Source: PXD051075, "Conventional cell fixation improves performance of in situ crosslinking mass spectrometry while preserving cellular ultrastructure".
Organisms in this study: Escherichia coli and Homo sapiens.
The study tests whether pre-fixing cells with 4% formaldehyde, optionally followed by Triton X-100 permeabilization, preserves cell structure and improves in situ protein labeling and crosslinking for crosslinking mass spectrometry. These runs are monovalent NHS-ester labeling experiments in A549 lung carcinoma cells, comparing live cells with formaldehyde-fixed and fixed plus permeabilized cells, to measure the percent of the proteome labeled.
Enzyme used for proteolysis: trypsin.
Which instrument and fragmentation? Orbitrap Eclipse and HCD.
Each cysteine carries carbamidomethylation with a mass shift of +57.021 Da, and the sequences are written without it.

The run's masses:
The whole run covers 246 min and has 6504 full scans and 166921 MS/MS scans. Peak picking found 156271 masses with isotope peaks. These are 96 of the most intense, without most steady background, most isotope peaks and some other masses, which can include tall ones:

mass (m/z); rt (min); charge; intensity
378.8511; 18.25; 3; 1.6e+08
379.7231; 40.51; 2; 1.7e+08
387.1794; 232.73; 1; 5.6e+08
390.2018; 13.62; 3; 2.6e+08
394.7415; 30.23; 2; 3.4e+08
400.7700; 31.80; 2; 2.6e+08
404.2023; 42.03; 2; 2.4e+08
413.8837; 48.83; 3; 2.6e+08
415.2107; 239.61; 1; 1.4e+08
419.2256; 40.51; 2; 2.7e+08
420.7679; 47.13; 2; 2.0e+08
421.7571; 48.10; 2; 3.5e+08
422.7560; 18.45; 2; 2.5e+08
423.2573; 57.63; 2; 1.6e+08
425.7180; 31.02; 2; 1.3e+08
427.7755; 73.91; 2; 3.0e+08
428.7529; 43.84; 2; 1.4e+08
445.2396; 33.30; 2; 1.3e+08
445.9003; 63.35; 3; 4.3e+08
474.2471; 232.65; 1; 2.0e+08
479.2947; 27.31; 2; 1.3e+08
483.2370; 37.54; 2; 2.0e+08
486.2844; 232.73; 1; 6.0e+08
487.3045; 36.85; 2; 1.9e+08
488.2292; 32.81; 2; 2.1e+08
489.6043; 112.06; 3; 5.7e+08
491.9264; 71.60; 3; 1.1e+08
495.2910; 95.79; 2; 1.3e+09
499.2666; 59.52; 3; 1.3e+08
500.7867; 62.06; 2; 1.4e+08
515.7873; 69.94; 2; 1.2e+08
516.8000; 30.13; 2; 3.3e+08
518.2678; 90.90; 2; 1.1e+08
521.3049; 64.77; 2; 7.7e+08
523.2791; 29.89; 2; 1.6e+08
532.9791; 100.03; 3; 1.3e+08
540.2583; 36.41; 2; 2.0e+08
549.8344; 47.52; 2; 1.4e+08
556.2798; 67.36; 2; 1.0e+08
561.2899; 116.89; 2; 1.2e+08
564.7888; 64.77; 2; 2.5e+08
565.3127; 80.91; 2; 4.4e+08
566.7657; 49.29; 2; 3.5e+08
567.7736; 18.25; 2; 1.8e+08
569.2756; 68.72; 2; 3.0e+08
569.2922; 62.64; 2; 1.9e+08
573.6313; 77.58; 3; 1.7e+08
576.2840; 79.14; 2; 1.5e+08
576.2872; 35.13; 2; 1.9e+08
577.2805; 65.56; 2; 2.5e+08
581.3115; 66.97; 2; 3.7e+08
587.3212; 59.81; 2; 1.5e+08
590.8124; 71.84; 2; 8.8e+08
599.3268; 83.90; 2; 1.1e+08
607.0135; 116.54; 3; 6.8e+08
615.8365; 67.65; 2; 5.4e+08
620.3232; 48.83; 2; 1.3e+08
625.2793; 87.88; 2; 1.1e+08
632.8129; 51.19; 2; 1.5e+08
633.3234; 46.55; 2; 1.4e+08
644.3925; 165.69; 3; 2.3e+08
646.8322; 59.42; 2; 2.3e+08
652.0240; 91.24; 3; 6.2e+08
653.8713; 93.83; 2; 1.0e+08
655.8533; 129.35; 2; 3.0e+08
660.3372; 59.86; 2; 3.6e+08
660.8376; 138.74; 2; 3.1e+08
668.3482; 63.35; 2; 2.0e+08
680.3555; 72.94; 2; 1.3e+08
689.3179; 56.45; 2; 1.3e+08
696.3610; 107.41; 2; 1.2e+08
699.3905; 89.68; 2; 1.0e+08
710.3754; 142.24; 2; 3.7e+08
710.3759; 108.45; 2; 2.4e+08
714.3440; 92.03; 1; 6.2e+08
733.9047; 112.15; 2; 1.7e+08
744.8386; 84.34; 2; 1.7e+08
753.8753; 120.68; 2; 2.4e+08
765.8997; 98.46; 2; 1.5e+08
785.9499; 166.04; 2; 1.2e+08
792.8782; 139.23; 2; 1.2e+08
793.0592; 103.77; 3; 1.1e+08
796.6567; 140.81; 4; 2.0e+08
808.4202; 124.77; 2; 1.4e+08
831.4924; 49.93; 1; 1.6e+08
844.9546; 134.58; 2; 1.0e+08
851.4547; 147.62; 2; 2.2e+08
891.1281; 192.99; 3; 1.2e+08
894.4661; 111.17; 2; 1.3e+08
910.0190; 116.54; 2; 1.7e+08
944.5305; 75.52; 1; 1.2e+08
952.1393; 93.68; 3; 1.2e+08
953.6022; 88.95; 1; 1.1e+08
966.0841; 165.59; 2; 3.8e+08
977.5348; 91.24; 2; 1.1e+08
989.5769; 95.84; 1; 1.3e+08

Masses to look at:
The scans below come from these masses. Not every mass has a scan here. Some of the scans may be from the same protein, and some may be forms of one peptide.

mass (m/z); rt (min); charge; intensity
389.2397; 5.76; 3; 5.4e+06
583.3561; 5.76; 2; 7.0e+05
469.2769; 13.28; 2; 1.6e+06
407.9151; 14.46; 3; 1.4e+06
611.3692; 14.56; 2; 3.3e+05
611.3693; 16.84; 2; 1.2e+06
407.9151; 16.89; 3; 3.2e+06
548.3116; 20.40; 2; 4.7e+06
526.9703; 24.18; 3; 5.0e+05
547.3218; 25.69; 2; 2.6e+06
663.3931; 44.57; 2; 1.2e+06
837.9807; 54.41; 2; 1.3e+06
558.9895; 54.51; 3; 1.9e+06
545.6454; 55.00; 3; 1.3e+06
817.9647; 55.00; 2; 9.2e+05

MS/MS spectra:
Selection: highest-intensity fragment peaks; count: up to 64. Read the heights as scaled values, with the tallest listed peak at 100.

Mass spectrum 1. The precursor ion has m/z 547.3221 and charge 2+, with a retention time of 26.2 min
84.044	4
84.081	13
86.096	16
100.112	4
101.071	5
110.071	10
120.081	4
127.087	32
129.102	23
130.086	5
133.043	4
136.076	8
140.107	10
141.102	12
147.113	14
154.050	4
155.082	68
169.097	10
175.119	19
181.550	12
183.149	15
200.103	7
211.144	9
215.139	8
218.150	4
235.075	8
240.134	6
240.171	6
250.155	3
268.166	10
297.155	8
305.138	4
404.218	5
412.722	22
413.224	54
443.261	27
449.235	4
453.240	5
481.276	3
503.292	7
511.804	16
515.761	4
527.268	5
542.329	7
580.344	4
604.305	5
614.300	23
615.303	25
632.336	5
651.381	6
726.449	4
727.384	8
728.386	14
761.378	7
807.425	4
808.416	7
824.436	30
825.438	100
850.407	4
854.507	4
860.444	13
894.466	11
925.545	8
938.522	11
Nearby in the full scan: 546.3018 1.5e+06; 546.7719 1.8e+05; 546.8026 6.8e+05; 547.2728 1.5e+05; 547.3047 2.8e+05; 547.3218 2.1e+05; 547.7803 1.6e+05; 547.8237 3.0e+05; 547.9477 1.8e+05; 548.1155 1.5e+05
Top hit: APAQK[Propionyl]VPAQK
Est. probability: 90%
Source protein: Large ribosomal subunit protein eL14 (RPL14, P50914)
Fragment ions:
- 443.261: y4
- 129.102: y1-18
- 511.804: y9(2+)
- 147.113: y1
- 84.081: imm K-17
- 141.102: a2
- 169.097: b2
- 925.545: y8
- 503.292: y9-17(2+)
- 542.329: y5
- 651.381: b6
- 240.134: b3
- 130.086: y1-17
- 101.071: imm Q
- 726.449: y6
- 84.044: imm Q-17
- 854.507: y7

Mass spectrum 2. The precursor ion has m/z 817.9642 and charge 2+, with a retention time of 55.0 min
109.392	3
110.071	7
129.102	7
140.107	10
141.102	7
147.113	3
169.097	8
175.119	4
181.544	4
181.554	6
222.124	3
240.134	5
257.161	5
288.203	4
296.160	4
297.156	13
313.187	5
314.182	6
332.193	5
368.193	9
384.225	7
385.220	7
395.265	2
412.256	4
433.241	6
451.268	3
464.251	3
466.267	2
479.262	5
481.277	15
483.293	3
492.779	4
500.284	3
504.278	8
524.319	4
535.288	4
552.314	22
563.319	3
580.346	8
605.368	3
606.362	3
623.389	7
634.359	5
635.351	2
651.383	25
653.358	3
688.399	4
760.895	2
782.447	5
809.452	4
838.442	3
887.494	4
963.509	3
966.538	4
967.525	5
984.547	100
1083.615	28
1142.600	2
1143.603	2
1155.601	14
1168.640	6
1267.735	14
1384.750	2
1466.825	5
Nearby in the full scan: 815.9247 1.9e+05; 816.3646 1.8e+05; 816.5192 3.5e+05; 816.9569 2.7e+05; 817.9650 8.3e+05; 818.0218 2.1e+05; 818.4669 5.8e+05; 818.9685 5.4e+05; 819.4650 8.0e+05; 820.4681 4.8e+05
Compared with scan 1, this peptide measures about 541.28 Da heavier. The peaks in common include scan 1's b2, b3, b6 and y1. Moved by the same mass, divided by the ion's charge: scan 1's y4 to 984.547 (y9 here), y5 to 1083.615 (y10 here), y6 to 1267.735 (y11 here), y8 to 1466.825 (y13 here), y9(2+) to 782.447 (y14(2+) here).
Top hit: APAQK[Propionyl]VPAQK[Propionyl]ATGQK
Est. probability: 90%
Source protein: Large ribosomal subunit protein eL14 (RPL14, P50914)
Fragment ions:
- 984.547: y9
- 1083.615: y10
- 651.383: b6
- 552.314: b5
- 481.277: internal PAQK[Propionyl]
- 1267.735: y11
- 297.156: internal PAQ
- 368.193: b4
- 580.346: internal PAQK[Propionyl]V
- 504.278: y5
- 169.097: b2
- 384.225: internal AQK[Propionyl]
- 623.389: a6
- 141.102: a2
- 129.102: y1-18
- 433.241: y4
- 314.182: y3-18
- 967.525: y9-17
- 313.187: internal QK[Propionyl]
- 1466.825: y13
- 332.193: y3
- 240.134: b3
- 257.161: y2-18
- 782.447: y14(2+)
- 634.359: b6-17
- 412.256: internal QK[Propionyl]V
- 688.399: y6
- 524.319: a5
- 535.288: b5-17
- 887.494: y8
- 492.779: y9(2+)
- 809.452: prec-17(2+)
- 966.538: y9-18
- 147.113: y1
- 653.358: internal PAQK[Propionyl]AT
- 222.124: b3-18
- 483.293: internal AQK[Propionyl]V

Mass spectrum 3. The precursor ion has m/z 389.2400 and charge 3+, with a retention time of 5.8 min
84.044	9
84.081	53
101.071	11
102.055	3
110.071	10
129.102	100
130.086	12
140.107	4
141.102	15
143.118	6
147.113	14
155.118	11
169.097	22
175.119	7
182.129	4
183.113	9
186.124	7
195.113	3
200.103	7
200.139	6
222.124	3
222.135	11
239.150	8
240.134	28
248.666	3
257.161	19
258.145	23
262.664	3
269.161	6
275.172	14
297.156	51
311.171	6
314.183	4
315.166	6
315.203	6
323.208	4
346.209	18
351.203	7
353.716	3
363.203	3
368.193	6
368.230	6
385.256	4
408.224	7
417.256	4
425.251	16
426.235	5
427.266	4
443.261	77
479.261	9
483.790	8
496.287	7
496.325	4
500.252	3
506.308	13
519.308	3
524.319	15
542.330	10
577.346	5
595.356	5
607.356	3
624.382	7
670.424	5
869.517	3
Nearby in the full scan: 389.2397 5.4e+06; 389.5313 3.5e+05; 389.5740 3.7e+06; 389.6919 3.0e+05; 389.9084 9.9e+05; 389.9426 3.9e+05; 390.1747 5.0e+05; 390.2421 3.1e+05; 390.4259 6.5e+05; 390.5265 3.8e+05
Against scan 1, the neutral mass is about 72.07 Da heavier. Recurring here: scan 1's y1, y4 and y5.
Top hit: KAPAQKVPAQK
Est. probability: 99%
Source protein: Large ribosomal subunit protein eL14 (RPL14, P50914)
Fragment ions:
- 129.102: y1-18
- 443.261: y4
- 84.081: imm K-17
- 297.156: internal PAQ
- 240.134: b5-17(2+)
- 258.145: y2-17
- 257.161: y2-18
- 346.209: y3
- 425.251: y4-18
- 524.319: internal PAQKV
- 147.113: y1
- 275.172: y2
- 130.086: y1-17
- 222.135: y4(2+)
- 101.071: imm Q
- 542.330: y5
- 479.261: b5-17
- 84.044: imm Q-17
- 183.113: b2-17
- 483.790: y9(2+)
- 624.382: b6
- 496.287: b5
- 351.203: b4-17
- 368.230: b4
- 200.139: b2
- 368.193: internal APAQ
- 670.424: y6
- 426.235: y4-17
- 427.266: internal AQKV
- 182.129: b2-18
- 607.356: b6-17
- 869.517: y8
- 353.716: b7-17(2+)
- 519.308: y10(2+)

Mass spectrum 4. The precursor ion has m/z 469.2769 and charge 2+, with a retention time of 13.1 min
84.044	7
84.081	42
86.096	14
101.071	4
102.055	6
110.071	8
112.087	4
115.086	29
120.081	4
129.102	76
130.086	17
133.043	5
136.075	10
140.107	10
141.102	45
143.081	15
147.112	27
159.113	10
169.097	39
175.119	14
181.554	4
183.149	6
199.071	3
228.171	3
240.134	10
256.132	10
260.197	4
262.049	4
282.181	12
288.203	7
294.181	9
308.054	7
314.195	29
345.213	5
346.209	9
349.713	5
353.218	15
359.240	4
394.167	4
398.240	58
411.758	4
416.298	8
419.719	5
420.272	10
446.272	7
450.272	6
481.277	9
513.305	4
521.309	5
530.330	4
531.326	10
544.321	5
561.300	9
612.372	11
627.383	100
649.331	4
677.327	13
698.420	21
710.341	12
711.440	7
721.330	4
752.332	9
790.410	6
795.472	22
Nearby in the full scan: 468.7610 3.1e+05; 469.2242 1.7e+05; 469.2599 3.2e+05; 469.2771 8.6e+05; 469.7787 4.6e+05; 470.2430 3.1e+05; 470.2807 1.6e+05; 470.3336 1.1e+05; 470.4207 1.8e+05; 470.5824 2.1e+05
Top hit: AAPAPK[Propionyl]AQK
Est. probability: 90%
Source protein: Large ribosomal subunit protein eL14 (RPL14, P50914)
Fragment ions:
- 627.383: y5
- 129.102: y1-18
- 398.240: y7(2+)
- 84.081: imm K-17
- 314.195: y5(2+)
- 115.086: a2
- 147.112: y1
- 795.472: y7
- 698.420: y6
- 130.086: y1-17
- 143.081: b2
- 353.218: internal APK[Propionyl]
- 240.134: b3
- 346.209: y3
- 481.277: internal PK[Propionyl]AQ
- 84.044: imm Q-17
- 450.272: internal PAPK[Propionyl]
- 521.309: internal PAPK[Propionyl]A
- 349.713: y6(2+)
- 513.305: y4-17
- 101.071: imm Q
- 530.330: y4

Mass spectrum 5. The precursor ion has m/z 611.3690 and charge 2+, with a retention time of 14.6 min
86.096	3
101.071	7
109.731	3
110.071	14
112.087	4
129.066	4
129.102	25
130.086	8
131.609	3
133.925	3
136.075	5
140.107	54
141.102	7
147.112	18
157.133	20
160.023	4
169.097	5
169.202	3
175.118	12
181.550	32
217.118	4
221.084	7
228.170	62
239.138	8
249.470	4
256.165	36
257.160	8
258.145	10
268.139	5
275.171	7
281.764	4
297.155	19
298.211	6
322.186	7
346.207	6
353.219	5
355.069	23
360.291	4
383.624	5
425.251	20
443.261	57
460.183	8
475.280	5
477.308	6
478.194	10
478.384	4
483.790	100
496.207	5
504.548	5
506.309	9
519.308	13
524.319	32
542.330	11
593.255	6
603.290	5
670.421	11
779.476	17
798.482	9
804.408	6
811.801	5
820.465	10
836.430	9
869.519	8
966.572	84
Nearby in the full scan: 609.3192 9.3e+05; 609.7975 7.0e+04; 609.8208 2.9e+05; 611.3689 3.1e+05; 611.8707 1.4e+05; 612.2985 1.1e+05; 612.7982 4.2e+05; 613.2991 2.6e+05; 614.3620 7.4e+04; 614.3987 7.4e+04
Against scan 3, the neutral mass is about 56.03 Da heavier. Recurring here: scan 3's y2, y3, y4, y5, y6, y8, y9(2+) and y10(2+). Shifted by that mass: scan 3's b2 to 256.165.
Top hit: K[Propionyl]APAQKVPAQK
Est. probability: 90%
Source protein: Large ribosomal subunit protein eL14 (RPL14, P50914)
Fragment ions:
- 483.790: y9(2+)
- 966.572: y9
- 228.170: a2
- 443.261: y4
- 256.165: b2
- 524.319: internal PAQKV
- 129.102: y1-18
- 425.251: y4-18
- 157.133: a1
- 297.155: internal PAQ
- 147.112: y1
- 779.476: b7
- 519.308: y10(2+)
- 542.330: y5
- 670.421: y6
- 258.145: y2-17
- 798.482: y7
- 257.160: y2-18
- 869.519: y8
- 130.086: y1-17
- 239.138: b2-17
- 141.102: internal AP-28
- 101.071: imm Q
- 275.171: y2
- 346.207: y3
- 169.097: internal AP
- 475.280: y9-17(2+)
- 353.219: b3

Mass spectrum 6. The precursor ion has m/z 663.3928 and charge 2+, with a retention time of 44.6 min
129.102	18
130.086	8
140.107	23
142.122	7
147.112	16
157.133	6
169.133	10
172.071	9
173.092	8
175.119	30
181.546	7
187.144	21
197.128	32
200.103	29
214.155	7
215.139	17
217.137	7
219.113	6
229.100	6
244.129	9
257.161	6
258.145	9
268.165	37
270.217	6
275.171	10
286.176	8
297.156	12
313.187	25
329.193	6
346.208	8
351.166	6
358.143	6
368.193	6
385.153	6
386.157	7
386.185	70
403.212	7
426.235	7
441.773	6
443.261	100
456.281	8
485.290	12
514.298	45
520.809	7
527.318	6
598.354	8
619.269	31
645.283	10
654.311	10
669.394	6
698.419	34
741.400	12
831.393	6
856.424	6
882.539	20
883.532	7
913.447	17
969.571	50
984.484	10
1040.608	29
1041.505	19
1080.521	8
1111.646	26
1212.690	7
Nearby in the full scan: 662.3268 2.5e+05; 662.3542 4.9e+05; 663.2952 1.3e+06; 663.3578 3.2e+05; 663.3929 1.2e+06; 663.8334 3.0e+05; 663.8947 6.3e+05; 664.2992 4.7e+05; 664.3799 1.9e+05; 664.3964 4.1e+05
Top hit: ITAASK[Propionyl]K[Propionyl]APAQK
Est. probability: 90%
Source protein: Large ribosomal subunit protein eL14 (RPL14, P50914)
Fragment ions:
- 443.261: y4
- 969.571: y8
- 514.298: y5
- 268.165: b3-18
- 698.419: y6
- 197.128: b2-18
- 1040.608: y9
- 200.103: internal AQ
- 1111.646: y10
- 187.144: a2
- 882.539: y7
- 129.102: y1-18
- 215.139: b2
- 147.112: y1
- 297.156: internal PAQ
- 485.290: y8(2+)
- 275.171: y2
- 244.129: internal TAA
- 258.145: y2-17
- 173.092: internal TA
- 346.208: y3
- 456.281: internal SK[Propionyl]K[Propionyl]
- 286.176: b3
- 130.086: y1-17
- 426.235: b5-18
- 1212.690: y11
- 883.532: b8
- 520.809: y9(2+)
- 527.318: internal ASK[Propionyl]K[Propionyl]
- 257.161: y2-18
- 441.773: y7(2+)
- 368.193: internal APAQ

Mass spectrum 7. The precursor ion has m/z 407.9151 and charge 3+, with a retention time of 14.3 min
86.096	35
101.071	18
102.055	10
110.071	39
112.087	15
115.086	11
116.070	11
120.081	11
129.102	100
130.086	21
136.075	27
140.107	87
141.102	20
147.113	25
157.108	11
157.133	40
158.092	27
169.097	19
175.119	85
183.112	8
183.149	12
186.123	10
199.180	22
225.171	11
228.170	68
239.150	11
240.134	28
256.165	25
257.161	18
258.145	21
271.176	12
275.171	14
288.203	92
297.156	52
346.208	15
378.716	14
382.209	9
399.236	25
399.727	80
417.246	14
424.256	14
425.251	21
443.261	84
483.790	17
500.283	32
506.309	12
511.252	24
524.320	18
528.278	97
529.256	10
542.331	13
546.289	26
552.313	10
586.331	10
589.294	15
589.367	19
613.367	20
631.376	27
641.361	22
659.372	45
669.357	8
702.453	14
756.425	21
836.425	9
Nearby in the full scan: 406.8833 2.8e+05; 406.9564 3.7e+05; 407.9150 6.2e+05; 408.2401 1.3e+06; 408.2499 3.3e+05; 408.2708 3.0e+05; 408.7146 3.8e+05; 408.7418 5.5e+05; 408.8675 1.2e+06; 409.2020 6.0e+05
Same neutral mass as scan 5, at another charge and at about the same time. Shared peaks include scan 5's b2, y1, y2, y3, y4, y5 and y9(2+).
Top hit: K[Propionyl]APAQKVPAQK
Est. probability: 85%
Source protein: Large ribosomal subunit protein eL14 (RPL14, P50914)
Fragment ions:
- 129.102: y1-18
- 443.261: y4
- 228.170: a2
- 297.156: internal PAQ
- 157.133: a1
- 240.134: internal APA
- 256.165: b2
- 147.113: y1
- 258.145: y2-17
- 425.251: y4-18
- 130.086: y1-17
- 257.161: y2-18
- 101.071: imm Q
- 524.320: a5
- 483.790: y9(2+)
- 346.208: y3
- 275.171: y2
- 424.256: b4
- 542.331: y5
- 552.313: b5

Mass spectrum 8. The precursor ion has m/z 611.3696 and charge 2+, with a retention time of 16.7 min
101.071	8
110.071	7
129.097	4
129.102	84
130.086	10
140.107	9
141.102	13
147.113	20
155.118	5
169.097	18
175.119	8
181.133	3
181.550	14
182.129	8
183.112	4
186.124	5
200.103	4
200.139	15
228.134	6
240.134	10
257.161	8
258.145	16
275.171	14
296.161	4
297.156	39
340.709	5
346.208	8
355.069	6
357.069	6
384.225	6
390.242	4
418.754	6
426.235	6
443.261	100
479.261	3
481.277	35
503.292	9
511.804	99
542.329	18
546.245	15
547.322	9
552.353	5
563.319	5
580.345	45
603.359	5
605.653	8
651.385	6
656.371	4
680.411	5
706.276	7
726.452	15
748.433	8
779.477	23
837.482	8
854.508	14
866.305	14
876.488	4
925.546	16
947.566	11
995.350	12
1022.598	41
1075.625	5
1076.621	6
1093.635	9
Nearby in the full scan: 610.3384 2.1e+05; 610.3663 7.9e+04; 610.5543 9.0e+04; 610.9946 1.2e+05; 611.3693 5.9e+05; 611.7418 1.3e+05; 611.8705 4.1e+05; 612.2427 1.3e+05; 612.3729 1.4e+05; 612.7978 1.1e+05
Same neutral mass as scan 7, at another charge, but 2 min later. A modification may sit on another residue here, which would move the fragments between the two sites. Recurring here: that scan's y1, y2, y3, y4 and y5.
Top hit: KAPAQK[Propionyl]VPAQK
Est. probability: 90%
Source protein: Large ribosomal subunit protein eL14 (RPL14, P50914)
Fragment ions:
- 443.261: y4
- 511.804: y9(2+)
- 129.102: y1-18
- 580.345: internal PAQK[Propionyl]V
- 1022.598: y9
- 297.156: internal PAQ
- 481.277: internal PAQK[Propionyl]
- 779.477: b7
- 147.113: y1
- 542.329: y5
- 169.097: internal AP
- 925.546: y8
- 258.145: y2-17
- 726.452: y6
- 200.139: b2
- 854.508: y7
- 275.171: y2
- 141.102: internal AP-28
- 947.566: b9
- 130.086: y1-17
- 240.134: b5-17(2+)
- 1093.635: y10
- 503.292: y9-17(2+)
- 547.322: y10(2+)
- 257.161: y2-18
- 346.208: y3
- 182.129: b2-18
- 101.071: imm Q
- 837.482: y7-17
- 1076.621: b10 13C
- 426.235: y4-17
- 384.225: internal AQK[Propionyl]
- 680.411: b6
- 1075.625: b10
- 340.709: b6(2+)
- 390.242: b7(2+)
- 200.103: internal AQ
- 183.112: b2-17
- 479.261: b5-17

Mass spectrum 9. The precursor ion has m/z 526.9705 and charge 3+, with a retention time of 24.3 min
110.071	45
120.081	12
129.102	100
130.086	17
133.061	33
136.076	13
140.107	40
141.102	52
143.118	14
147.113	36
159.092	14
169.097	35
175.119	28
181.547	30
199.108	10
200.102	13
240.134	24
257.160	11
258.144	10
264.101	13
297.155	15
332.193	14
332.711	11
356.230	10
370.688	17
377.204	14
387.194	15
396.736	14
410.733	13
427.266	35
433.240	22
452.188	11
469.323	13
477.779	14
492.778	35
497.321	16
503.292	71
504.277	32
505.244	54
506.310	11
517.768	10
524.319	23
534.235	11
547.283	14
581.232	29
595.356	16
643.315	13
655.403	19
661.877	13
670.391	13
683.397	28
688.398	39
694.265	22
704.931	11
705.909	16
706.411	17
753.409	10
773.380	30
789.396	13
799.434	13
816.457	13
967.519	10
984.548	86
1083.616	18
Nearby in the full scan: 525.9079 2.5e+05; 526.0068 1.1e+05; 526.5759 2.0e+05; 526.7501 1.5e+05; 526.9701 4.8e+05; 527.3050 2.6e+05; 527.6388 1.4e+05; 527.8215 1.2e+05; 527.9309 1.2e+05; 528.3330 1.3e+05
Relative to scan 2, the neutral mass is about 56.02 Da lighter. The peaks in common include that scan's y1, y3, y4, y5, y6, y9, y9(2+) and y10. Moved by the same mass: scan 2's b6 to 595.356.
Top hit: APAQKVPAQK[Propionyl]ATGQK
Est. probability: 90%
Source protein: Large ribosomal subunit protein eL14 (RPL14, P50914)
Fragment ions:
- 129.102: y1-18
- 984.548: y9
- 503.292: y14(3+)
- 141.102: a2
- 688.398: y6
- 147.113: y1
- 492.778: y9(2+)
- 169.097: b2
- 427.266: internal AQKV
- 504.277: y5
- 240.134: b3
- 524.319: internal PAQKV
- 433.240: y4
- 1083.616: y10
- 706.411: y13(2+) 13C
- 130.086: y1-17
- 595.356: b6
- 705.909: y13(2+)
- 297.155: internal PAQ
- 332.193: y3
- 670.391: y12(2+)
- 799.434: y7-17
- 816.457: y7
- 661.877: y12-17(2+)
- 257.160: y2-18
- 967.519: y9-17
- 258.144: y2-17
- 356.230: internal QKV

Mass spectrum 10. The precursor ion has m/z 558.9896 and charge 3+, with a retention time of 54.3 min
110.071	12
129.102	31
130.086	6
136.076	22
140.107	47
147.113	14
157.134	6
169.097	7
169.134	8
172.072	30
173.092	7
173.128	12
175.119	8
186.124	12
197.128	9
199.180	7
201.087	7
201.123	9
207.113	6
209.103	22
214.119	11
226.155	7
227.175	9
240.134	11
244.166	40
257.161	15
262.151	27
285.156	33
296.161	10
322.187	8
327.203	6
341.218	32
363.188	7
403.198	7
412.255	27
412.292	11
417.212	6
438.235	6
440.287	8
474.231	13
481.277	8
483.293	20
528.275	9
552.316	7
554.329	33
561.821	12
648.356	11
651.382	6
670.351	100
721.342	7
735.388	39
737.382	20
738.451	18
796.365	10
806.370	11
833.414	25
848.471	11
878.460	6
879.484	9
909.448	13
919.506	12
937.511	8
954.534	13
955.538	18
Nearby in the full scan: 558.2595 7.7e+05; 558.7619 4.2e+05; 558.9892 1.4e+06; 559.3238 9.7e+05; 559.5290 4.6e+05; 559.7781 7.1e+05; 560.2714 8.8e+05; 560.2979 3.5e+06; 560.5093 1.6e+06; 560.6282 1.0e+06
Top hit: VPAQK[Propionyl]ATGQK[Propionyl]AAPAPK
Est. probability: 80%
Source protein: Large ribosomal subunit protein eL14 (RPL14, P50914), if the peptide is right
Fragment ions:
- 244.166: y2
- 554.329: y6
- 129.102: y1-18
- 412.255: y4
- 483.293: y5
- 738.451: y7
- 147.113: y1
- 919.506: b9-18
- 240.134: internal AAP
- 197.128: b2
- 937.511: b9
- 481.277: internal PAQK[Propionyl]
- 169.134: a2
- 552.316: b10-18(2+)
- 226.155: y2-18
- 651.382: b6
- 130.086: y1-17
- 327.203: internal K[Propionyl]AA

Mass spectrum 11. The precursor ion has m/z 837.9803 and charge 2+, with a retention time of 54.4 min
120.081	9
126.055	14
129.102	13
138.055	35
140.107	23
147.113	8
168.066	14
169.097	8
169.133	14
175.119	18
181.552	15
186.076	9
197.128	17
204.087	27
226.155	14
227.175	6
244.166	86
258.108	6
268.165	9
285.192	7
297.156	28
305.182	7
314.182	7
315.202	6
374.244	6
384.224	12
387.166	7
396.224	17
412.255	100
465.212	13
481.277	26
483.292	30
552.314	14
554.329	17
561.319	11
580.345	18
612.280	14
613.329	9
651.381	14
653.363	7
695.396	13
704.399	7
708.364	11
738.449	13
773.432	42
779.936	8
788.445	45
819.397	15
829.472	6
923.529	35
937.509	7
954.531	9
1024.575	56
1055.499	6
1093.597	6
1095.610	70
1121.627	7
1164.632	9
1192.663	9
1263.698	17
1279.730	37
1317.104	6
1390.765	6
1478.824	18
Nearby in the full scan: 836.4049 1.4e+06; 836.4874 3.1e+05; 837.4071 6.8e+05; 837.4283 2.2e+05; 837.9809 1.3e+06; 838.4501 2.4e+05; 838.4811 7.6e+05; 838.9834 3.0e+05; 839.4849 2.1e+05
Top hit: VPAQK[Propionyl]ATGQK[Propionyl]AAPAPK
Est. probability: 90%
Source protein: Large ribosomal subunit protein eL14 (RPL14, P50914)
Fragment ions:
- 412.255: y4
- 244.166: y2
- 1095.610: y11
- 1024.575: y10
- 788.445: y15(2+)
- 1279.730: y12
- 923.529: y9
- 483.292: y5
- 297.156: internal PAQ
- 481.277: internal PAQK[Propionyl]
- 580.345: b5
- 1478.824: y14
- 197.128: b2
- 554.329: y6
- 1263.698: b12
- 396.224: b4
- 169.133: a2
- 651.381: b6
- 226.155: y2-18
- 552.314: b10-18(2+)
- 129.102: y1-18
- 695.396: y13-18(2+)
- 738.449: y7
- 384.224: internal AQK[Propionyl]
- 561.319: b10(2+)
- 268.165: b3
- 1192.663: b11
- 169.097: internal PA
- 779.936: y15-17(2+)
- 147.113: y1
- 653.363: internal PAQK[Propionyl]AT
- 1121.627: b10
- 937.509: b9
- 704.399: y13(2+)
- 315.202: y3
- 1390.765: y13-17
- 829.472: prec-17(2+)

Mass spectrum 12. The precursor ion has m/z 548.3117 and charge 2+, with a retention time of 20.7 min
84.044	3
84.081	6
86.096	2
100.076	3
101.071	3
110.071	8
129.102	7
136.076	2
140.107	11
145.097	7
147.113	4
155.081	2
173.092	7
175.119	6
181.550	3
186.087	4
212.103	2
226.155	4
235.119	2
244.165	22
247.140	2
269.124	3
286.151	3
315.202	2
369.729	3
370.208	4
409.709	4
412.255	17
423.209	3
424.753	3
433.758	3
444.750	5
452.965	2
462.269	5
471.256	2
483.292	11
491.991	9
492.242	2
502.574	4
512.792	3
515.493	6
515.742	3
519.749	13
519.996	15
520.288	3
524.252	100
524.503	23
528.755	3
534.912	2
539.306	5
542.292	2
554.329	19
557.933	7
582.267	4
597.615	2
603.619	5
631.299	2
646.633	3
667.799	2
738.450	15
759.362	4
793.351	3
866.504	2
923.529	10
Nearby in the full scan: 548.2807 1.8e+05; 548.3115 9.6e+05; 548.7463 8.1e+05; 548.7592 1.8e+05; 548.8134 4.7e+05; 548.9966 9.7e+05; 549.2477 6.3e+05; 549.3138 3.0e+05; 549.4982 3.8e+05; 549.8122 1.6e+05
Against scan 11, the neutral mass is about 579.34 Da lighter. The peaks in common include scan 11's y1, y2, y3, y4, y5, y6, y7 and y9. Shifted by that mass: that scan's b10 to 542.292 (b5 here).
Top hit: ATGQK[Propionyl]AAPAPK
Est. probability: 90%
Source protein: Large ribosomal subunit protein eL14 (RPL14, P50914)
Fragment ions:
- 244.165: y2
- 554.329: y6
- 412.255: y4
- 738.450: y7
- 483.292: y5
- 923.529: y9
- 173.092: b2
- 129.102: y1-18
- 145.097: a2
- 84.081: imm K-17
- 462.269: y9(2+)
- 539.306: prec-18(2+)
- 370.208: internal GQK[Propionyl]
- 226.155: y2-18
- 147.113: y1
- 369.729: y7(2+)
- 512.792: y10(2+)
- 433.758: y8(2+)
- 84.044: imm Q-17
- 101.071: imm Q
- 212.103: b3-18
- 315.202: y3
- 542.292: b5
- 866.504: y8
- 155.081: b2-18
- 471.256: internal TGQK[Propionyl]

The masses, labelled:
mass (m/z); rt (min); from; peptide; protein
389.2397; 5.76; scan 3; KAPAQKVPAQK; RPL14
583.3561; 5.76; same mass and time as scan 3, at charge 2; KAPAQKVPAQK; RPL14
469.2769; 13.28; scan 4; AAPAPK[Propionyl]AQK; RPL14
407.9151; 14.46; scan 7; K[Propionyl]APAQKVPAQK; RPL14
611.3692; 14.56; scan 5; K[Propionyl]APAQKVPAQK; RPL14
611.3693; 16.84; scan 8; KAPAQK[Propionyl]VPAQK; RPL14
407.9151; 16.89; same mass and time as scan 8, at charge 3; KAPAQK[Propionyl]VPAQK; RPL14
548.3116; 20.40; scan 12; ATGQK[Propionyl]AAPAPK; RPL14
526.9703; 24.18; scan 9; APAQKVPAQK[Propionyl]ATGQK; RPL14
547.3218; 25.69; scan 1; APAQK[Propionyl]VPAQK; RPL14
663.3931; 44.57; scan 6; ITAASK[Propionyl]K[Propionyl]APAQK; RPL14
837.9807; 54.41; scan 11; VPAQK[Propionyl]ATGQK[Propionyl]AAPAPK; RPL14
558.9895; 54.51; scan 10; VPAQK[Propionyl]ATGQK[Propionyl]AAPAPK (uncertain); RPL14, if the peptide is right
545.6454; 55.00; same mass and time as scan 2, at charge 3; APAQK[Propionyl]VPAQK[Propionyl]ATGQK; RPL14
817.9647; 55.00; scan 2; APAQK[Propionyl]VPAQK[Propionyl]ATGQK; RPL14

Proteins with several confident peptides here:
- Scans 1, 2, 3, 4, 5, 6, 7, 8, 9, 11 and 12: 7 peptides of Large ribosomal subunit protein eL14 (RPL14, P50914). These scans cover residues 166-196 of its 215 residues. Scan 10 may belong here too.